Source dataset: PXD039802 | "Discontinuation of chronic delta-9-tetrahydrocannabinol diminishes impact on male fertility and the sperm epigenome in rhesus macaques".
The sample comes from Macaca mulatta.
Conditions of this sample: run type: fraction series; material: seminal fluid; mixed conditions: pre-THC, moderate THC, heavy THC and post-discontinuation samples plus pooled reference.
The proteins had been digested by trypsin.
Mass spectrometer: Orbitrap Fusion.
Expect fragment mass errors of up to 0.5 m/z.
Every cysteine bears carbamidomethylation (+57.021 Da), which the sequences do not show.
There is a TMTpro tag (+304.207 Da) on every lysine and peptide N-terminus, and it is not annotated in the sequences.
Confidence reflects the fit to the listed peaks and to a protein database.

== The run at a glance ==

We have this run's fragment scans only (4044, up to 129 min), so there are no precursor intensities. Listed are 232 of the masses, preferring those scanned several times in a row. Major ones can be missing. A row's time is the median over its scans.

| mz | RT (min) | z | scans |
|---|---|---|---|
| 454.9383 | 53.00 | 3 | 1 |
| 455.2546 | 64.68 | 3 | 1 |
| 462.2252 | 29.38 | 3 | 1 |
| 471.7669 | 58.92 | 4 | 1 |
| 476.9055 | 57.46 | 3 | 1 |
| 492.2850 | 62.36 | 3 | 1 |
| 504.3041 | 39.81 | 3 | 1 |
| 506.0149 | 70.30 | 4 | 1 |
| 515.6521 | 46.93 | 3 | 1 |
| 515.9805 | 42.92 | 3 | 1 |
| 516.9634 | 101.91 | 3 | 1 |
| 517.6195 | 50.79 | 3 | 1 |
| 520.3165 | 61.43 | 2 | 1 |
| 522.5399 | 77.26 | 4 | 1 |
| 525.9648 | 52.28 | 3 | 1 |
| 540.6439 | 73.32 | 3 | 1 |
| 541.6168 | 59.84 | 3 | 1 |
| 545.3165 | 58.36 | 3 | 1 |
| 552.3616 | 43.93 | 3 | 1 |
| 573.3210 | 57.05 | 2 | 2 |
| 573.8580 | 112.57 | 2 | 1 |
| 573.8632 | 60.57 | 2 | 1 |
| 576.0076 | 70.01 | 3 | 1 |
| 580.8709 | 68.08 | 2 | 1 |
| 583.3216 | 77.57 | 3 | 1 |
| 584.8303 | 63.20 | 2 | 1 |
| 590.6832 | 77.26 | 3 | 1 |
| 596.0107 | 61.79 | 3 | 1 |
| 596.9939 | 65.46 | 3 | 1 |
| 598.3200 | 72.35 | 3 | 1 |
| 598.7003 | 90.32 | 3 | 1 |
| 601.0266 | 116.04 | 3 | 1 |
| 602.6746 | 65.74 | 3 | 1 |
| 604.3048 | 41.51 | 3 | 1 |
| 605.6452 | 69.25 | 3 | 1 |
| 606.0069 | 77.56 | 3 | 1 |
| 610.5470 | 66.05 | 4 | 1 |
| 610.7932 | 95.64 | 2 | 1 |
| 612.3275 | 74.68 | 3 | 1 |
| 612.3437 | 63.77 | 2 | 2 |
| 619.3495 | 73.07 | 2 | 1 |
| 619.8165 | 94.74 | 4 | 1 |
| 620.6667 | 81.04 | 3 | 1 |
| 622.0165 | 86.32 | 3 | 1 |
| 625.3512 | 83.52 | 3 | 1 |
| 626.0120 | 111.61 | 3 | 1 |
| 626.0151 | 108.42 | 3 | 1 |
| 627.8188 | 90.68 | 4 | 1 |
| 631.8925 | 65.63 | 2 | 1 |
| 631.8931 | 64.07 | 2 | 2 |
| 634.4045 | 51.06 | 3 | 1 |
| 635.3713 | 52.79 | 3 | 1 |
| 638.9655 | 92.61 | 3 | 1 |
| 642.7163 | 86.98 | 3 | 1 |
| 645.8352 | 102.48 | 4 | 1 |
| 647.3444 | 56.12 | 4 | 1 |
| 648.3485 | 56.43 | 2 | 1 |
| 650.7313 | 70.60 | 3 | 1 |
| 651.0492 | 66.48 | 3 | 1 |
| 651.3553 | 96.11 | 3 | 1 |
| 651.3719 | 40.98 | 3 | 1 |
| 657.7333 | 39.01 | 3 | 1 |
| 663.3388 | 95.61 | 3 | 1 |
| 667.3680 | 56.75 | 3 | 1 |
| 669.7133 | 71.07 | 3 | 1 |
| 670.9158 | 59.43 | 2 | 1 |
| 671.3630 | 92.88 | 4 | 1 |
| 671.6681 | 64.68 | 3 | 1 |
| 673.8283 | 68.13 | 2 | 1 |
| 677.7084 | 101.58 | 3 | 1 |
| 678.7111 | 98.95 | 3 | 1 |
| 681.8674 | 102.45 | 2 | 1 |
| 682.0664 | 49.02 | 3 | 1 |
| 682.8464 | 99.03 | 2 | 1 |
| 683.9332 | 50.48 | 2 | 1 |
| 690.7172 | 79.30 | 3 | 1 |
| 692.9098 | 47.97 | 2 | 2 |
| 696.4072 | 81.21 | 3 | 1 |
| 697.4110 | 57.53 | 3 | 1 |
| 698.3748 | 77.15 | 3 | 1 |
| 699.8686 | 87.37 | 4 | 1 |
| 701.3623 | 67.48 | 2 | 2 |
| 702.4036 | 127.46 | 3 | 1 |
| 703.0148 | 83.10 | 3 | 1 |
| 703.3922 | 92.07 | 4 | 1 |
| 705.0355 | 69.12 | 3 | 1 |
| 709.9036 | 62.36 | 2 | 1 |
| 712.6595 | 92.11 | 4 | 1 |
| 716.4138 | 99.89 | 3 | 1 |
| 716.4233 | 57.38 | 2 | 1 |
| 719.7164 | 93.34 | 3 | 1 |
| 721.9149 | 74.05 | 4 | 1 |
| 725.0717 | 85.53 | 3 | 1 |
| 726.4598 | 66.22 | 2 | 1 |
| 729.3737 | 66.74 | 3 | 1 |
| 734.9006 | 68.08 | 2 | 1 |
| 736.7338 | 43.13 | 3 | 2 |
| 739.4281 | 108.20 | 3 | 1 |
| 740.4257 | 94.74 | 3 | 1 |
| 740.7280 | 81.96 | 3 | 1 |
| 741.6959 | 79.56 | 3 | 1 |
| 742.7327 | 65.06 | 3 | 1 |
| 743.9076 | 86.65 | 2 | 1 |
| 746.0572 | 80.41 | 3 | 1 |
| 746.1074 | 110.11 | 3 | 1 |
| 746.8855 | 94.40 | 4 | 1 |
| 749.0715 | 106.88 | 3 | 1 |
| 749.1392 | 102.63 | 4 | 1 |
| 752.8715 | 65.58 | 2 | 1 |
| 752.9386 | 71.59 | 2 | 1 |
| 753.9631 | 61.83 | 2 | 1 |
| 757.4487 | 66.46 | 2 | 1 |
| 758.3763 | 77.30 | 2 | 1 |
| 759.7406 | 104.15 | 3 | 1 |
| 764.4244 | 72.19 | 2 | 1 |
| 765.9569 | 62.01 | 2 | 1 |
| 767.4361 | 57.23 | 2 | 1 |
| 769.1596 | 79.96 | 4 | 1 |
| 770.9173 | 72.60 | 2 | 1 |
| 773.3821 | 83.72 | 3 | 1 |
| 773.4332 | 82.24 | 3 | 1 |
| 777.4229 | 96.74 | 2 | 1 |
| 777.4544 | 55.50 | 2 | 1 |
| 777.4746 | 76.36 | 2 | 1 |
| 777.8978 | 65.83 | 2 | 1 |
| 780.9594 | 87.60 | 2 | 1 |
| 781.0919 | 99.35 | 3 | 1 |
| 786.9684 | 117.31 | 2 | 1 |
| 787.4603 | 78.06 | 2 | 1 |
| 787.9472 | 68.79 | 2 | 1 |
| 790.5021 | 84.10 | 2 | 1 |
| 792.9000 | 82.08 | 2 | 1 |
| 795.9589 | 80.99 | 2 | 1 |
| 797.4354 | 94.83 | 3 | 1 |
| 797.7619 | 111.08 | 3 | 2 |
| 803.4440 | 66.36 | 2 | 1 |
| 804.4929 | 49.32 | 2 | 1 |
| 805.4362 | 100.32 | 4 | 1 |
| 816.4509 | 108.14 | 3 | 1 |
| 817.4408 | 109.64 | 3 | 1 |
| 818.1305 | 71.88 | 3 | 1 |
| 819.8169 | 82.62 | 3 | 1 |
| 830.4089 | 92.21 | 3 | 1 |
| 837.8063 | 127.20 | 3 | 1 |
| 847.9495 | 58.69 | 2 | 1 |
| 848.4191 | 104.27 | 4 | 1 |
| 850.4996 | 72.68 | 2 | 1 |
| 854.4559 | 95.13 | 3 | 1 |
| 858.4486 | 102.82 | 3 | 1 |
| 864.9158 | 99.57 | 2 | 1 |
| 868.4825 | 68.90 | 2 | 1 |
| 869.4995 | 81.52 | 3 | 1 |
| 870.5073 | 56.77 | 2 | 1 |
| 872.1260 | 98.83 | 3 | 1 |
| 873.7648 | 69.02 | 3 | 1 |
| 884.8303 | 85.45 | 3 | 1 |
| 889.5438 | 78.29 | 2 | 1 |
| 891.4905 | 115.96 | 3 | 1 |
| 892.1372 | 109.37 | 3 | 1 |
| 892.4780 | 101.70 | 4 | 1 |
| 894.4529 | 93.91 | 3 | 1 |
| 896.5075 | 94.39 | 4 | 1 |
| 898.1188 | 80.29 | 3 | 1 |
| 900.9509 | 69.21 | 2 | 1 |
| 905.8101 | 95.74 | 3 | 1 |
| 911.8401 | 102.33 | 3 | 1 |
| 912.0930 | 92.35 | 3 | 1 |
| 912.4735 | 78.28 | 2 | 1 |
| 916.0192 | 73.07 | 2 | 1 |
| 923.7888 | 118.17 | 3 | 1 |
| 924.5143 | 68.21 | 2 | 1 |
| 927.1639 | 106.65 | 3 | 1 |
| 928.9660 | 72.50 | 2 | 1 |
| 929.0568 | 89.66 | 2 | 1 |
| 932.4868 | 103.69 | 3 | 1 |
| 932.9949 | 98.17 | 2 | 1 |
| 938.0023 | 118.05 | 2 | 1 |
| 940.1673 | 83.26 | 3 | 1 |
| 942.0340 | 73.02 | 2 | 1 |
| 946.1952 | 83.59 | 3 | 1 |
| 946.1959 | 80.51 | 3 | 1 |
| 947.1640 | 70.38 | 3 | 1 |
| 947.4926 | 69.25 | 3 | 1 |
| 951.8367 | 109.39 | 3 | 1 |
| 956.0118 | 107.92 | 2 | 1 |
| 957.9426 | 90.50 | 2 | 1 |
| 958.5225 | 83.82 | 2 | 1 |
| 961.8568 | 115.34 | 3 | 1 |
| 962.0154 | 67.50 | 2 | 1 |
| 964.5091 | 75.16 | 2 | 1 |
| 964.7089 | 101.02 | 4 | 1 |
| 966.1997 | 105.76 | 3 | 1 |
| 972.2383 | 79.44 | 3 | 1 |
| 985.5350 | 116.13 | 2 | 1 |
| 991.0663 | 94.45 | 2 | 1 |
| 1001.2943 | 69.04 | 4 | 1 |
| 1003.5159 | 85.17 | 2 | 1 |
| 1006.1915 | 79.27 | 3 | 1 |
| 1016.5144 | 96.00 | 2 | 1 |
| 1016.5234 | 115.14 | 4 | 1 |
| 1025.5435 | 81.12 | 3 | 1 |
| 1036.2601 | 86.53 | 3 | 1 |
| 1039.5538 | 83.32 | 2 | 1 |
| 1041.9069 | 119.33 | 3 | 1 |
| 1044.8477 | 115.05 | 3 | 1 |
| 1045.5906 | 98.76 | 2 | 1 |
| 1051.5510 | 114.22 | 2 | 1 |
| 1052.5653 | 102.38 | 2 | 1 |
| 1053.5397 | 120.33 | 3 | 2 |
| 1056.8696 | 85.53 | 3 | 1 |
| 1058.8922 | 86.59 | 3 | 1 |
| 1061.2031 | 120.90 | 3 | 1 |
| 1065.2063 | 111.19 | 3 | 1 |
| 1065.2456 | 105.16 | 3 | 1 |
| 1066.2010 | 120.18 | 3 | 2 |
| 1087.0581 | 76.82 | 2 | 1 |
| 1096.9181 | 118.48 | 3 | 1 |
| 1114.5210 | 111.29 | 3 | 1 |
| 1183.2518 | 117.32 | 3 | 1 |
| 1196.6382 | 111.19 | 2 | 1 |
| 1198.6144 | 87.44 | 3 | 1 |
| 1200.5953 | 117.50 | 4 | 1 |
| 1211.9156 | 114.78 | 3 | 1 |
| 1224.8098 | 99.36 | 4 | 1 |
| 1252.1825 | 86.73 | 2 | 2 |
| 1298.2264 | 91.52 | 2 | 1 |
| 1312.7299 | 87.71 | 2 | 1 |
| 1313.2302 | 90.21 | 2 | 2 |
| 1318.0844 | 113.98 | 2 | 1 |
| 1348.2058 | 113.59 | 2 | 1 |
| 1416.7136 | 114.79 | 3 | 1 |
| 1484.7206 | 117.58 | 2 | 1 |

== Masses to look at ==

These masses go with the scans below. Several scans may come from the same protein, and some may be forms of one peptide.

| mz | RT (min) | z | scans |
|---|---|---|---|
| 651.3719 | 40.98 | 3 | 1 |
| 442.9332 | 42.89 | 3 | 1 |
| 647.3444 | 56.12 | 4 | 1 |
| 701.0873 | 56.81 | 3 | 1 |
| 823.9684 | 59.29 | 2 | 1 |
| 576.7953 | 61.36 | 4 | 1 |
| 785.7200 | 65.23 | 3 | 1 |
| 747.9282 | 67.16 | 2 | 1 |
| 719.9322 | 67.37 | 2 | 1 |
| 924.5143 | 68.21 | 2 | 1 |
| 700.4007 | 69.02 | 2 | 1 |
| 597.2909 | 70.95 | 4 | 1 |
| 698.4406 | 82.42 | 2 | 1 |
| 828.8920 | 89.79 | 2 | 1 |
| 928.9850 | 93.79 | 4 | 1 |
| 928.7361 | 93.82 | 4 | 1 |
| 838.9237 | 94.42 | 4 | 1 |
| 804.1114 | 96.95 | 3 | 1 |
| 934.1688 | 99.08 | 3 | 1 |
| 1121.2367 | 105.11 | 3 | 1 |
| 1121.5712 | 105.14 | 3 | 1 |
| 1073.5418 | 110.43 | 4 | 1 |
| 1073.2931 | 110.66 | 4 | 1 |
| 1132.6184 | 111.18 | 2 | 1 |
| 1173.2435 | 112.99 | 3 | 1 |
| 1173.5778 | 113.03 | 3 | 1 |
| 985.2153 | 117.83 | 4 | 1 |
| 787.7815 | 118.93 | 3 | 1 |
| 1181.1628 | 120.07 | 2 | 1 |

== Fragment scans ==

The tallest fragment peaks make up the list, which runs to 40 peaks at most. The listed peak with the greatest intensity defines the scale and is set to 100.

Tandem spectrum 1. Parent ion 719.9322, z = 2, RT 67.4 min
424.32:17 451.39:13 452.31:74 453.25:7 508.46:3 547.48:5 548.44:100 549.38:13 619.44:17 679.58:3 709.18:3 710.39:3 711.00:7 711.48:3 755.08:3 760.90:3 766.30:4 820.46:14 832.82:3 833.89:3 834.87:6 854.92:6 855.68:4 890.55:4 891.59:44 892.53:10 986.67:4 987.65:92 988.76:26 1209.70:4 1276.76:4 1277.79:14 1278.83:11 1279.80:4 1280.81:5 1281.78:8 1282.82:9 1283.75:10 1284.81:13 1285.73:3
Top hit: FPGDVAPK - 0.99
Identified fragments: 424.32 a1; 451.39 y1; 452.31 b1; 453.25 b1 isotope; 548.44 y2; 549.38 b2; 619.44 y3; 711.00 precursor-H2O++; 820.46 b5; 890.55 y6; 891.59 b6; 892.53 b6 isotope; 987.65 y7; 988.76 y7 isotope

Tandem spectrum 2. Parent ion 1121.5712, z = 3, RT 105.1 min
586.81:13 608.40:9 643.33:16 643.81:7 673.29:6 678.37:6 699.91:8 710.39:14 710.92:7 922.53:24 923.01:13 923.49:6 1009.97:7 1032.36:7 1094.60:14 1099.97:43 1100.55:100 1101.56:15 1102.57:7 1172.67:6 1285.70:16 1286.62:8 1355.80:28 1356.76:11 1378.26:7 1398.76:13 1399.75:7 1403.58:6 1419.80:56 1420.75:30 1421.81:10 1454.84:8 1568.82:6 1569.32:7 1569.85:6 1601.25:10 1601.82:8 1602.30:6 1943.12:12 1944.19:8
Top hit: TSDSQYDALIMSNLVPM[+15.9949]YEEFRK picked at isotope +1 - 0.55 or TSDSQYDALIMSN[+0.9840]LVPM[+15.9949]YEEFRK - 0.30
Either deamidation, or the instrument picked a heavier isotope.
Identified fragments, taking the likeliest candidate: 586.81 b8++; 608.40 b3; 643.33 b9++; 678.37 b4-NH3; 699.91 b10++; 710.39 y8++; 922.53 b14++; 1172.67 b8; 1285.70 b9; 1286.62 b9 isotope; 1398.76 b10; 1399.75 b10 isotope; 1419.80 y8; 1420.75 y8 isotope; 1943.12 b15; 1944.19 b15 isotope

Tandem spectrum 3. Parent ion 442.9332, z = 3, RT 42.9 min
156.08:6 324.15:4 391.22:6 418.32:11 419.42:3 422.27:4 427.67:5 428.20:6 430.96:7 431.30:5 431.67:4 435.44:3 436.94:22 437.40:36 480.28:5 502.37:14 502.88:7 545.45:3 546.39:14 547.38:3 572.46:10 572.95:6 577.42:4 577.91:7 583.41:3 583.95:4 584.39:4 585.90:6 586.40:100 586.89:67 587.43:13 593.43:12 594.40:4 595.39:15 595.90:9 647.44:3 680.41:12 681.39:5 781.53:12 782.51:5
Top hit: unknown

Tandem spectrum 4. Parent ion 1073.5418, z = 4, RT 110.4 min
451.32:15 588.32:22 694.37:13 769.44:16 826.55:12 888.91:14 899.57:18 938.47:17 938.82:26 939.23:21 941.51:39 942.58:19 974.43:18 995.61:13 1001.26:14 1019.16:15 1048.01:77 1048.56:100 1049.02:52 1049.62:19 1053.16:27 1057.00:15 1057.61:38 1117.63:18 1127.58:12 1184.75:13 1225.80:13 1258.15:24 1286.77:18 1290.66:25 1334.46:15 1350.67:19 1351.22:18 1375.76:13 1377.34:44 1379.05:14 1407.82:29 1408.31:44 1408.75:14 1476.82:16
Top hit: STYLGDWYSVNWM[+15.9949]EDSDVEDLTKETLHK picked at isotope +1 - 0.85
Identified fragments: 451.32 y1; 588.32 y2; 769.44 b4; 826.55 b5; 888.91 b12++; 938.82 y18+++; 941.51 b6; 942.58 b6 isotope; 1127.58 b7; 1290.66 b8; 1350.67 y17++; 1407.82 y18++; 1476.82 b10

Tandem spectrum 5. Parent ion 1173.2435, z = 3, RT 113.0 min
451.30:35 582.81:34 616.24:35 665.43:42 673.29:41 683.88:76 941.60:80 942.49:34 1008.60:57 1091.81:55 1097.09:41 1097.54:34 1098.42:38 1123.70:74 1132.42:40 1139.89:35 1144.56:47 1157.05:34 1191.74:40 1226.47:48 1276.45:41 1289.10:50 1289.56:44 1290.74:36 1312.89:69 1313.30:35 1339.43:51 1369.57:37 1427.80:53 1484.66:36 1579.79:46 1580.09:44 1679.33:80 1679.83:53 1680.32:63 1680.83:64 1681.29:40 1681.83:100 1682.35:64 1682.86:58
Top hit: RSTYLGDWYSVNWMEDSDVEDLTK - 0.90
Identified fragments: 451.30 y1; 665.43 y3; 1008.60 y6; 1097.09 b15++; 1123.70 y7; 1369.57 b20++

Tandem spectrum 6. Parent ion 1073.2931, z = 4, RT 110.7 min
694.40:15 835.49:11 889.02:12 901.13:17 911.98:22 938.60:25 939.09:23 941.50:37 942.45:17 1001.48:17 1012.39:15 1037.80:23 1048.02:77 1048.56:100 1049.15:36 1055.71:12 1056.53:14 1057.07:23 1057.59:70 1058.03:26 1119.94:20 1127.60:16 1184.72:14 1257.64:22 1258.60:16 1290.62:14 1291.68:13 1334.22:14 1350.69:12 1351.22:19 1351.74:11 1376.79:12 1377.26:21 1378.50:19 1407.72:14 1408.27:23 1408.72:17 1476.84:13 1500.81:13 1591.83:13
Top hit: STYLGDWYSVNWM[+15.9949]EDSDVEDLTKETLHK - 0.90
Identified fragments: 901.13 y17+++; 939.09 y18+++; 941.50 b6; 942.45 b6 isotope; 1119.94 y14++; 1127.60 b7; 1257.64 y16++; 1290.62 b8; 1291.68 b8 isotope; 1350.69 y17++; 1407.72 y18++; 1476.84 b10; 1500.81 y20++

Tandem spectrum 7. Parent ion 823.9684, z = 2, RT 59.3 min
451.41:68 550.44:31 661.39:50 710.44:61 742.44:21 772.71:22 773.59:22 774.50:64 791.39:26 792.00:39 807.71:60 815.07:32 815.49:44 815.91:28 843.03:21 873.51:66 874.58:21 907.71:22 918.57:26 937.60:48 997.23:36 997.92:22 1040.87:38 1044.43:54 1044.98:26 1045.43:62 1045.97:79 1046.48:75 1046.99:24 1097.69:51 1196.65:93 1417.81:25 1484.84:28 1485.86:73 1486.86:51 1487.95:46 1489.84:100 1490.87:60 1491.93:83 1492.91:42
Top hit: GGNQLYCVK - 0.99
Identified fragments: 451.41 y1; 550.44 y2; 661.39 b4; 710.44 y3; 774.50 b5; 815.07 precursor-H2O++; 873.51 y4; 874.58 y4 isotope; 937.60 b6; 1097.69 b7 or y6-NH3; 1196.65 b8

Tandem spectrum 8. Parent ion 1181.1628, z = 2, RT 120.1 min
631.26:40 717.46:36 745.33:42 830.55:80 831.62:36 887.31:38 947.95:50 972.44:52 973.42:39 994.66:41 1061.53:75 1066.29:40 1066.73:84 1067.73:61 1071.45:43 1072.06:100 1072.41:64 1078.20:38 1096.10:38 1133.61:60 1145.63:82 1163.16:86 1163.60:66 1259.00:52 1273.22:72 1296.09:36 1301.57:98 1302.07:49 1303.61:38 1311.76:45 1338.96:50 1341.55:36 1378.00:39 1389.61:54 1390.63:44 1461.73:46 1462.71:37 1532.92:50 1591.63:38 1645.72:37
Top hit: IVSLLAASEAEVEQLLSER - 0.90
Identified fragments: 717.46 b4; 745.33 y6; 830.55 b5; 831.62 b5 isotope; 972.44 b7 or y18++; 1389.61 y12; 1390.63 y12 isotope

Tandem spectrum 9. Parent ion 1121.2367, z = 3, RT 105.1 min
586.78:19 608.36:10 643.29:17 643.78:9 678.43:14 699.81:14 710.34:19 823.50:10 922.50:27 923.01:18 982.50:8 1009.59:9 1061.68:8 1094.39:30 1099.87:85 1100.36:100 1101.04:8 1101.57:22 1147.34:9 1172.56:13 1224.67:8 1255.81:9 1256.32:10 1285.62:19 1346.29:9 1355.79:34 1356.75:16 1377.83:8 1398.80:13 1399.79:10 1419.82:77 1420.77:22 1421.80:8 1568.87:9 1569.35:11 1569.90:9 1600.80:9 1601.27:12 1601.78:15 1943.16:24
Top hit: TSDSQYDALIMSNLVPM[+15.9949]YEEFRK - 0.90
Identified fragments: 608.36 b3; 678.43 b4-NH3; 823.50 b5; 922.50 b14++; 982.50 y13++; 1094.39 b17++; 1172.56 b8; 1285.62 b9; 1377.83 y20++; 1398.80 b10; 1399.79 b10 isotope; 1419.82 y8; 1420.77 y8 isotope; 1943.16 b15

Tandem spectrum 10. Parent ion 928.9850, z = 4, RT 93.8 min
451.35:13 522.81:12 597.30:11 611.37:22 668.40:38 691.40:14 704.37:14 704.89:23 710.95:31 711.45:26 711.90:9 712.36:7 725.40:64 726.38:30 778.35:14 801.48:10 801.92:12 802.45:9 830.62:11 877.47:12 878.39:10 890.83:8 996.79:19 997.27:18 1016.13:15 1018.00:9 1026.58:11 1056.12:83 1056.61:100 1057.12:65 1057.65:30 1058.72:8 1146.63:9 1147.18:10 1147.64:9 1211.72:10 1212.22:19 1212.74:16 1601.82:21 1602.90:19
Top hit: IDPTVTMMQVEEKPDVTYSDVGGCK picked at isotope +1 - 0.85
Identified fragments: 451.35 y1; 597.30 b8++; 611.37 y2; 668.40 y3; 710.95 b10++; 725.40 y4; 726.38 y4 isotope; 801.48 y12++; 830.62 b5; 1018.00 y13++; 1026.58 y7; 1056.12 b13++; 1146.63 y15++; 1211.72 b16++; 1601.82 y12; 1602.90 y12 isotope

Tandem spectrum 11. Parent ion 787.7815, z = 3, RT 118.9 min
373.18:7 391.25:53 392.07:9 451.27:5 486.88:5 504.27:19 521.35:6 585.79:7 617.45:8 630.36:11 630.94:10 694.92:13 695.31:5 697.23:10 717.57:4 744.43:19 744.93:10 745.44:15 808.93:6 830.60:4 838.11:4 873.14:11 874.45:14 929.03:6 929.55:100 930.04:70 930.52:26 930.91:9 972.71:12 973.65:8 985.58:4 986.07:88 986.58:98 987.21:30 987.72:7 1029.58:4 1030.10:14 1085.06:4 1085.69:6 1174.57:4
Same neutral mass as scan 8, at another charge. The peaks in common include that scan's b4, b5 and y6.
Top hit: IVSLLAASEAEVEQLLSER - 0.99
Identified fragments: 391.25 y3; 392.07 y3 isotope; 504.27 y4; 585.79 b9-H2O++; 617.45 y5; 630.36 b10++; 694.92 b11++; 717.57 b4; 744.43 b12++; 745.44 y6; 808.93 b13++; 830.60 b5; 873.14 b14++; 874.45 y7; 929.55 b15++; 972.71 b7 or y18++; 986.07 b16++; 1029.58 b17++; 1085.06 b18-H2O++

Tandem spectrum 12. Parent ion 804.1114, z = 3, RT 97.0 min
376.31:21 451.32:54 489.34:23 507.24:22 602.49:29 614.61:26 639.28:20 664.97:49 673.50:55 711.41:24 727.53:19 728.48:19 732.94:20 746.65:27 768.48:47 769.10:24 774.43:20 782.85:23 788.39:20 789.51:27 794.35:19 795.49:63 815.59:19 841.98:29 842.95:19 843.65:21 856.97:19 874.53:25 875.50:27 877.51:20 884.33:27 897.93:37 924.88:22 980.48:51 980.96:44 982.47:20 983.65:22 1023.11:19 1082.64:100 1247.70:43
Top hit: VYLTSDVPVEGAFNYK - 0.90
Identified fragments: 376.31 a1; 451.32 y1; 664.97 y9++; 711.41 y3-NH3; 728.48 y3; 732.94 b11++; 768.48 b12++; 815.59 y12++; 841.98 b13++; 856.97 y13-H2O++; 875.50 y4; 980.48 b15++; 983.65 b6; 1082.64 b7

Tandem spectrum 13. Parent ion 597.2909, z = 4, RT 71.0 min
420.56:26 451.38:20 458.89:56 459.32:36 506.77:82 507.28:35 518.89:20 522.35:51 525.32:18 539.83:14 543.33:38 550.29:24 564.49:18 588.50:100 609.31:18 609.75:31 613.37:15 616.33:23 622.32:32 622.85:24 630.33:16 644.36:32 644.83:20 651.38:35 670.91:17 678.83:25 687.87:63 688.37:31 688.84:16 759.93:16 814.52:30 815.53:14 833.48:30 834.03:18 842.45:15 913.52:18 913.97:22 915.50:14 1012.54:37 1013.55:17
Top hit: THCFNWHSPTYEYALR - 0.99
Identified fragments: 506.77 y8++; 522.35 y4; 525.32 b2-H2O; 543.33 b2; 550.29 y9++; 622.32 b12+++; 644.36 b7++; 651.38 y5; 678.83 b8-H2O++; 687.87 b8++; 759.93 y12-H2O++; 814.52 y6; 815.53 y6 isotope; 842.45 y13++; 913.52 y14-H2O++; 915.50 y7; 1012.54 y8; 1013.55 y8 isotope

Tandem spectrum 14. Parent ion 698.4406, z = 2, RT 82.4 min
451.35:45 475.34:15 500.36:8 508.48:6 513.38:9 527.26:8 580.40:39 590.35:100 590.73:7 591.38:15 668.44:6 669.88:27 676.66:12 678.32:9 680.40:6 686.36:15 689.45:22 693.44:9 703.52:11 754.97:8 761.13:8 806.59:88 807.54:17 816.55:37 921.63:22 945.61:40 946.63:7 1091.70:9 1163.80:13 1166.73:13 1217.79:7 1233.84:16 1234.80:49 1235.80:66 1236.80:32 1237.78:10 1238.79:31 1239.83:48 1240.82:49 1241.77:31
Top hit: GLDLLEK - 0.95
Identified fragments: 451.35 y1; 475.34 b2; 580.40 y2; 590.35 b3; 689.45 precursor-H2O++; 693.44 y3; 703.52 b4; 806.59 y4; 807.54 y4 isotope; 816.55 b5; 921.63 y5; 945.61 b6; 946.63 b6 isotope

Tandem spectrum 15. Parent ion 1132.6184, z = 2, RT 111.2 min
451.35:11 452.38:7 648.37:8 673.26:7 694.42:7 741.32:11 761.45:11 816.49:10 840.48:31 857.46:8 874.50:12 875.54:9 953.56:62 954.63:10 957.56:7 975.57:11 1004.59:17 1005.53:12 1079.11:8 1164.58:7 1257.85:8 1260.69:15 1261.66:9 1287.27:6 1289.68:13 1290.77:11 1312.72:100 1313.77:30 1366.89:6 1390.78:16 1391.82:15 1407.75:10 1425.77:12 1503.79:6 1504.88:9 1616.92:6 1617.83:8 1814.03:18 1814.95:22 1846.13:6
Top hit: DVELLTGLDFYQDK - 0.99
Identified fragments: 451.35 y1; 648.37 b3; 694.42 y3; 761.45 b4; 840.48 y4-NH3; 857.46 y4; 874.50 b5; 957.56 b6-H2O; 975.57 b6; 1004.59 y5; 1005.53 y5 isotope; 1260.69 b9; 1261.66 b9 isotope; 1289.68 y8; 1290.77 y8 isotope; 1390.78 y9; 1391.82 y9 isotope; 1407.75 b10; 1503.79 y10; 1616.92 y11; 1814.03 b13; 1814.95 b13 isotope

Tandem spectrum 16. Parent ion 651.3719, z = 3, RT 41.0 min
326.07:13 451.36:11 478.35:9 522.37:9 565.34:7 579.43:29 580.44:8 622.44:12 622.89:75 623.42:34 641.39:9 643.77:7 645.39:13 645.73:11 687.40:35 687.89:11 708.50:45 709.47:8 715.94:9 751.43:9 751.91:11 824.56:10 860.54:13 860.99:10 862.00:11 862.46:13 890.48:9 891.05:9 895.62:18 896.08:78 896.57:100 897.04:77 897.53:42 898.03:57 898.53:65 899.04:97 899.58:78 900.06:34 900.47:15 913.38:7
Top hit: KMSSSDEGAK - 0.99
Identified fragments: 451.36 y1; 478.35 b3++; 522.37 y2; 565.34 b5++; 579.43 y3; 580.44 y3 isotope; 622.89 b6++; 645.73 precursor-H2O+++; 687.40 b7++; 708.50 y4; 715.94 b8++; 751.43 b9++

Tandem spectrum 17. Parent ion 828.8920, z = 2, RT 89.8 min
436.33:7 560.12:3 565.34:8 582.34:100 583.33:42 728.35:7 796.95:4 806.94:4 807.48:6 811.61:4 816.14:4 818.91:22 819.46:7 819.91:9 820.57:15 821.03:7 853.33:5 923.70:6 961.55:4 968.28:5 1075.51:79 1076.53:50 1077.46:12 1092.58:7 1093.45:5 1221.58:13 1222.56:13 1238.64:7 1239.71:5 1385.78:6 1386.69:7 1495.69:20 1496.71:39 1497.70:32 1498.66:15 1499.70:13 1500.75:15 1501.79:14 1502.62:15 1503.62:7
Top hit: MEYMTDYFPR - 0.99
Identified fragments: 436.33 b1; 582.34 y4; 583.33 y4 isotope; 728.35 b3; 1075.51 b6; 1076.53 b6 isotope; 1092.58 y8; 1093.45 y8 isotope; 1221.58 y9; 1238.64 b7; 1239.71 b7 isotope; 1385.78 b8

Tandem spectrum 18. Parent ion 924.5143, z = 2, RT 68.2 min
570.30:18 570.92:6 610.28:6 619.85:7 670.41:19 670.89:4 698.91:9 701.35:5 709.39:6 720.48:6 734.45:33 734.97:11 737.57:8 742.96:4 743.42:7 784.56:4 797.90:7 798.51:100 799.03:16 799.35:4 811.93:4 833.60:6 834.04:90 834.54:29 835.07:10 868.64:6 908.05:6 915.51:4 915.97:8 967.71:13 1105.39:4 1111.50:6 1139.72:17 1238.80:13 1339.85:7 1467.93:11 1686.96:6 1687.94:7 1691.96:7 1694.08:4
Top hit: KMVGDVTGAQAY - 0.99
Identified fragments: 610.28 y6; 670.41 b7++; 698.91 b8++; 709.39 y7; 734.45 b9++; 737.57 b1; 798.51 b10++; 834.04 b11++; 868.64 b2; 915.51 precursor-H2O++; 967.71 b3; 1111.50 y11; 1139.72 b5; 1238.80 b6; 1339.85 b7; 1467.93 b9

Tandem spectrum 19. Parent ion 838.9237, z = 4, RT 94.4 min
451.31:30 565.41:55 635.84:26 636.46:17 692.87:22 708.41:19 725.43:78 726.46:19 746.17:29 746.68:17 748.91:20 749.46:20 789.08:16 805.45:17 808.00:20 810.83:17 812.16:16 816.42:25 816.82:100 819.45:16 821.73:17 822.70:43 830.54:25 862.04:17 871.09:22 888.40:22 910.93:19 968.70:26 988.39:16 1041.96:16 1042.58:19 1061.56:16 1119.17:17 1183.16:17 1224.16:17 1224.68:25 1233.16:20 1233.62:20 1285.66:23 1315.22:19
Top hit: N[+0.9840]LHNCVNIILLADHGMDQTYCNK - 0.45 or NLHNCVN[+0.9840]IILLADHGMDQTYCNK - 0.30 or NLHN[+0.9840]CVNIILLADHGMDQTYCNK - 0.15
The fragments leave the site open.
Identified fragments, taking the likeliest candidate: 451.31 y1; 565.41 y2; 635.84 b8++; 708.41 y3-NH3; 725.43 y3; 726.46 y3 isotope; 746.17 b17+++; 748.91 b10++; 789.08 b18+++; 805.45 b11++; 822.70 b19+++; 888.40 y4; 1041.96 y15++; 1224.16 b19-H2O++; 1233.16 b19++

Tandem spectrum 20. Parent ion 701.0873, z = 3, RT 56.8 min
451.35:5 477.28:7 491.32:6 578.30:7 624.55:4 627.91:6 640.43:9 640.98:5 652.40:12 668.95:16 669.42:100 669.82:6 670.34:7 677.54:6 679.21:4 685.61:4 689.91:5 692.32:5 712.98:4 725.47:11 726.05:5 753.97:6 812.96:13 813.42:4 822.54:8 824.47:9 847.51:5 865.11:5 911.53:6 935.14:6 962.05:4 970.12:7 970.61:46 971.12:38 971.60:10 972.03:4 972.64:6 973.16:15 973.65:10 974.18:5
Top hit: GDAEAVKGIGSGK - 0.99
Identified fragments: 451.35 y1; 477.28 b2; 627.91 y7++; 640.43 b7++; 652.40 y4; 712.98 y9++; 725.47 b9++; 753.97 b10++; 812.96 y11++; 822.54 y6; 847.51 b6

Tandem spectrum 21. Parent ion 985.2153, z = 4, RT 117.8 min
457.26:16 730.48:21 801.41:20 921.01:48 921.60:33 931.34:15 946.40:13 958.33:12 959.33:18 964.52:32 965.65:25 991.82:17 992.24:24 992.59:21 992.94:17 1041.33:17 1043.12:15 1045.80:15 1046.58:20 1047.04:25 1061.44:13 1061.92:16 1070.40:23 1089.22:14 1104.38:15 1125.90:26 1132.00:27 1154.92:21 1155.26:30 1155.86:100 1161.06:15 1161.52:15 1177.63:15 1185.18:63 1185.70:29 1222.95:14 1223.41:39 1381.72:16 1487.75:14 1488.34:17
Top hit: MVFYIEACESGSMM[+15.9949]NHLPDN[+0.9840]INVYATTAANPR - 0.20 or MVFYIEACESGSM[+15.9949]MNHLPDN[+0.9840]INVYATTAANPR - 0.20 or MVFYIEACESGSM[+15.9949]MNHLPDNINVYATTAANPR picked at isotope +1 - 0.20 or M[+15.9949]VFYIEACESGSMMNHLPDN[+0.9840]INVYATTAANPR - 0.10
Identified fragments, taking the likeliest candidate: 457.26 y4; 730.48 y7; 801.41 y8; 946.40 y9-H2O; 964.52 y9; 965.65 y9 isotope; 991.82 y18++; 1046.58 y10-NH3; 1104.38 b16++; 1161.06 b17++; 1177.63 y11; 1487.75 b23++

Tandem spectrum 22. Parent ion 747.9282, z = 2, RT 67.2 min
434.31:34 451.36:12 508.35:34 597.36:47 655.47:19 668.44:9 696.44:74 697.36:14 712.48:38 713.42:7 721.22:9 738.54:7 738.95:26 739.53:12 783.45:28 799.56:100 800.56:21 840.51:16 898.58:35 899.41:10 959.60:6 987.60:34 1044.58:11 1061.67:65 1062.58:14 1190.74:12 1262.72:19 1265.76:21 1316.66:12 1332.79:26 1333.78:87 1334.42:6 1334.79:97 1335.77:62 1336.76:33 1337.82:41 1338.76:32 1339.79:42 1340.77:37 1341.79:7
Top hit: EYVSGFGK - 0.99
Identified fragments: 434.31 b1; 451.36 y1; 508.35 y2; 597.36 b2; 655.47 y3; 668.44 a3; 696.44 b3; 697.36 b3 isotope; 712.48 y4; 713.42 y4 isotope; 738.95 precursor-H2O++; 783.45 b4; 799.56 y5; 800.56 y5 isotope; 840.51 b5; 898.58 y6; 899.41 y6 isotope; 959.60 a6; 987.60 b6; 1044.58 b7; 1061.67 y7; 1062.58 y7 isotope

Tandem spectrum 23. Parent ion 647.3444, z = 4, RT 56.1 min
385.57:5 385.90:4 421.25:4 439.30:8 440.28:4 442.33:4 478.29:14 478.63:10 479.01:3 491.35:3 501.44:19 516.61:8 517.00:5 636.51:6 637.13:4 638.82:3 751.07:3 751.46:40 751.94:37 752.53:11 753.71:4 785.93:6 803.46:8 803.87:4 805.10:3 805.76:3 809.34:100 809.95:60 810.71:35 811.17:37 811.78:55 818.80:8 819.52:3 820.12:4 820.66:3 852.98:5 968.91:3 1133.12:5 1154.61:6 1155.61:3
Top hit: WCGTTEDYDRDKK - 0.95
Identified fragments: 442.33 y2++; 478.29 y6+++; 491.35 b1; 809.34 b4

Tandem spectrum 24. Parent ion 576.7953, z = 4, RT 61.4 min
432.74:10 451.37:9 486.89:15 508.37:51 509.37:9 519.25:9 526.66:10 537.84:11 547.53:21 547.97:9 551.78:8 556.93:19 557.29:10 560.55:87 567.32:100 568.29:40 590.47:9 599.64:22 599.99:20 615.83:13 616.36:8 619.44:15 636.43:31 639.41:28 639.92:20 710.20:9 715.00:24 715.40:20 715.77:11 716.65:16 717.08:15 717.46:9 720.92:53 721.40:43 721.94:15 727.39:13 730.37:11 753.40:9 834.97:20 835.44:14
Top hit: FDCHYCRDPLQGK - 0.99
Identified fragments: 432.74 b4++; 451.37 y1; 508.37 y2; 509.37 y2 isotope; 567.32 b2; 568.29 b2 isotope; 636.43 y3; 639.41 y8++; 720.92 y9++; 727.39 b3; 834.97 b10++

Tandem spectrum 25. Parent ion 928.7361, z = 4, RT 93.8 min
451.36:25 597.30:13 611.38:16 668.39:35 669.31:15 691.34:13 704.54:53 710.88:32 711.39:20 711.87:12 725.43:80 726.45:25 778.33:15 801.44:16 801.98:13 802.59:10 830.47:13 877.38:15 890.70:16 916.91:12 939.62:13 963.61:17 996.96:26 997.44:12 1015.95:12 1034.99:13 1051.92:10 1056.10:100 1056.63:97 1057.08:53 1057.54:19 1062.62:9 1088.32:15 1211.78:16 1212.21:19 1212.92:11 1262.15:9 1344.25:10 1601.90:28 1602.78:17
Top hit: IDPTVTMMQVEEKPDVTYSDVGGCK - 0.90
Identified fragments: 451.36 y1; 597.30 b8++; 611.38 y2; 668.39 y3; 669.31 y3 isotope; 710.88 b10++; 725.43 y4; 726.45 y4 isotope; 801.44 y12++; 830.47 b5; 939.62 y6; 1056.10 b13++; 1062.62 b7; 1211.78 b16++; 1262.15 b17++; 1601.90 y12; 1602.78 y12 isotope

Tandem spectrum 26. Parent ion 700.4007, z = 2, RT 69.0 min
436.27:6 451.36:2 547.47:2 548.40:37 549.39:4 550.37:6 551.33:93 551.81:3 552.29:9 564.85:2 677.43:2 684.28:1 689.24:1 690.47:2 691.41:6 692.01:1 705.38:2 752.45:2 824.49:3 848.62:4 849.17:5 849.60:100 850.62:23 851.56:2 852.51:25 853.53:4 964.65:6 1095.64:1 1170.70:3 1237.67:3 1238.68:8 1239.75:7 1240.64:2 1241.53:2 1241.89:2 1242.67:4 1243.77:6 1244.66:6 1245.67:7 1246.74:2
Top hit: MDPGFPK - 0.99
Identified fragments: 436.27 b1; 451.36 y1; 548.40 y2; 549.39 y2 isotope; 551.33 b2; 691.41 precursor-H2O++; 705.38 b4; 824.49 a5; 849.60 y5; 850.62 y5 isotope; 852.51 b5; 853.53 b5 isotope; 964.65 y6

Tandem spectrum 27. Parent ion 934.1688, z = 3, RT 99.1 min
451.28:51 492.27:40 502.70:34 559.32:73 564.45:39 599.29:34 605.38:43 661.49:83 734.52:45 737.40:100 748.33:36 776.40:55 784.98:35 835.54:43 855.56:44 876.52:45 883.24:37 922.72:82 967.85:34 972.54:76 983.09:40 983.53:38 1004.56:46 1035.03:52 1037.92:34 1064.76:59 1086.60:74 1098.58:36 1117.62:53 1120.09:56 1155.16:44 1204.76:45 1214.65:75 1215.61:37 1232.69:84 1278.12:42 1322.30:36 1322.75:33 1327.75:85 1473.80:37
Top hit: DLQSQQLDQILQNHTEIVFAR - 0.99
Identified fragments: 492.27 y4; 605.38 y5; 661.49 b3; 734.52 y6; 737.40 b10++; 784.98 y13++; 835.54 y7; 876.52 b5; 972.54 y8; 983.53 b14++; 1004.56 b6; 1086.60 y9; 1098.58 b16++; 1117.62 b7; 1155.16 b17++; 1204.76 b18++; 1214.65 y10; 1215.61 y10 isotope; 1232.69 b8; 1278.12 b19++; 1327.75 y11; 1473.80 b10

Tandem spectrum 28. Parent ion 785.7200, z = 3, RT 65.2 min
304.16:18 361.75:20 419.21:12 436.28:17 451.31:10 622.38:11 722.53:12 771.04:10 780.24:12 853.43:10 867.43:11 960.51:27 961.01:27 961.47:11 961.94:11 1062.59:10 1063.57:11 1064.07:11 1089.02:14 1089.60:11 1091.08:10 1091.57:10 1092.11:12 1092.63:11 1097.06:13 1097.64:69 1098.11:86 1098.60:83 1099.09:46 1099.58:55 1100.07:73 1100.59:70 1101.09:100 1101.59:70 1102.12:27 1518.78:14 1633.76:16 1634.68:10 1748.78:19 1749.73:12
Top hit: MWCATTANYDDDRK - 0.99
Identified fragments: 361.75 y3++; 419.21 y4++; 436.28 b1; 451.31 y1; 622.38 b2; 722.53 y3; 853.43 b4; 867.43 y12++; 960.51 y13++; 1097.64 y6-H2O; 1098.60 y6-NH3 or a7; 1518.78 b10; 1633.76 b11; 1634.68 b11 isotope; 1748.78 b12; 1749.73 b12 isotope

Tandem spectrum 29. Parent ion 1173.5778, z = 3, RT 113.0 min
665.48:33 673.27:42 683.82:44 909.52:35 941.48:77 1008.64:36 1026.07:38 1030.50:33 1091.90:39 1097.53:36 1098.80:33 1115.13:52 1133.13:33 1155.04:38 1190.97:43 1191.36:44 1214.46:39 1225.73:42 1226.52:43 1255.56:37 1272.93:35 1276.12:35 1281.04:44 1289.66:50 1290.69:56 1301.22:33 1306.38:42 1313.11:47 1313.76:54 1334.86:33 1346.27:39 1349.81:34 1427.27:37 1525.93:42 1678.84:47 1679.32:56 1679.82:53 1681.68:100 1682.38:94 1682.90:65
Top hit: RSTYLGDWYSVNWMEDSDVEDLTK picked at isotope +1 - 0.30 or R[+0.9840]STYLGDWYSVNWMEDSDVEDLTK - 0.10
Either deamidation, or the instrument picked a heavier isotope.
Identified fragments, taking the likeliest candidate: 665.48 y3; 909.52 y5; 1008.64 y6; 1255.56 b18++; 1427.27 b21++

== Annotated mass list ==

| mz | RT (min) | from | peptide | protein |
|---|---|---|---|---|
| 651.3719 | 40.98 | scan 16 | KMSSSDEGAK | NEU1 |
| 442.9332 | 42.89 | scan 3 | not assigned | - |
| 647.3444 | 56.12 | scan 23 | WCGTTEDYDRDKK | MMP2 |
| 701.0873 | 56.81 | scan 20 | GDAEAVKGIGSGK | LGMN |
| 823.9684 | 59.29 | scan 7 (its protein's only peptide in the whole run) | GGNQLYCVK | Complement component C6 (F7HG52) (rests on one peptide) |
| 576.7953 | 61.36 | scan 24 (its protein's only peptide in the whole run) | FDCHYCRDPLQGK | FHL1 (rests on one peptide) |
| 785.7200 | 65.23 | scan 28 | MWCATTANYDDDRK | MMP2 |
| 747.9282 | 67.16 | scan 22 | EYVSGFGK | ENPP3 |
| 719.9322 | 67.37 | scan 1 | FPGDVAPK | MMP2 |
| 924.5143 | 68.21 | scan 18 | KMVGDVTGAQAY | Interferon-induced transmembrane protein 1 (A0A1D5RHF9) |
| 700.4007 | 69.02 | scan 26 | MDPGFPK | MMP2 |
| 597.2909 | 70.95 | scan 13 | THCFNWHSPTYEYALR | LGMN |
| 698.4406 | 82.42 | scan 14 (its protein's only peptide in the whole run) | GLDLLEK | IGBP1 (rests on one peptide) |
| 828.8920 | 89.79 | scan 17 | MEYMTDYFPR | ENPP3 |
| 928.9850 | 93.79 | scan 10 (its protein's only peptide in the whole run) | IDPTVTMMQVEEKPDVTYSDVGGCK picked at isotope +1 | PSMC2 (rests on one peptide) |
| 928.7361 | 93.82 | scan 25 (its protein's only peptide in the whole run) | IDPTVTMMQVEEKPDVTYSDVGGCK | PSMC2 (rests on one peptide) |
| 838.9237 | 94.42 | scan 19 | N[+0.9840]LHNCVNIILLADHGMDQTYCNK (site uncertain) | ENPP3 |
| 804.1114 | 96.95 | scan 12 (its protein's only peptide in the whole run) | VYLTSDVPVEGAFNYK | PIP (rests on one peptide) |
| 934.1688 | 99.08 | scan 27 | DLQSQQLDQILQNHTEIVFAR | Sodium/potassium-transporting ATPase subunit alpha (A0A8J8YDU7) |
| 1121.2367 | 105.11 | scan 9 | TSDSQYDALIMSNLVPM[+15.9949]YEEFRK | ENPP3 |
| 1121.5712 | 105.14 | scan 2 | TSDSQYDALIMSNLVPM[+15.9949]YEEFRK picked at isotope +1 (uncertain) | ENPP3 |
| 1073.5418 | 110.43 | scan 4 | STYLGDWYSVNWM[+15.9949]EDSDVEDLTKETLHK picked at isotope +1 | LGMN |
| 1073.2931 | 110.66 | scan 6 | STYLGDWYSVNWM[+15.9949]EDSDVEDLTKETLHK | LGMN |
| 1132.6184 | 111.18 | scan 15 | DVELLTGLDFYQDK | ENPP3 |
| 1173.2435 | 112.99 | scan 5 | RSTYLGDWYSVNWMEDSDVEDLTK | LGMN |
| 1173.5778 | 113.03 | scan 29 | RSTYLGDWYSVNWMEDSDVEDLTK picked at isotope +1 (only a guess) | LGMN, if the peptide is right |
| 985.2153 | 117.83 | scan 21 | MVFYIEACESGSMM[+15.9949]NHLPDN[+0.9840]INVYATTAANPR (only a guess) | LGMN, if the peptide is right |
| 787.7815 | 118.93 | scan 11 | IVSLLAASEAEVEQLLSER | LGMN |
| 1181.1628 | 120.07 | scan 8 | IVSLLAASEAEVEQLLSER | LGMN |

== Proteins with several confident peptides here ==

- Scans 1, 23, 26 and 28: 4 peptides of 72 kDa type IV collagenase (MMP2, H9Z1R6). These scans cover residues 37-44, 316-328, 373-386 and 598-604 of its 660 residues.
- Scans 2, 9, 15, 17, 19 and 22: 5 peptides of Ectonucleotide pyrophosphatase/phosphodiesterase family member 3 (ENPP3, F6TH66). These scans cover residues 360-392, 628-635, 700-722 and 840-853 of its 874 residues.
- Scans 4, 5, 6, 8, 11, 13 and 20: 5 peptides of Legumain (LGMN, G7MZ11). These scans cover residues 119-131, 225-253, 352-370 and 388-403 of its 433 residues. Scans 21 and 29 may belong here too.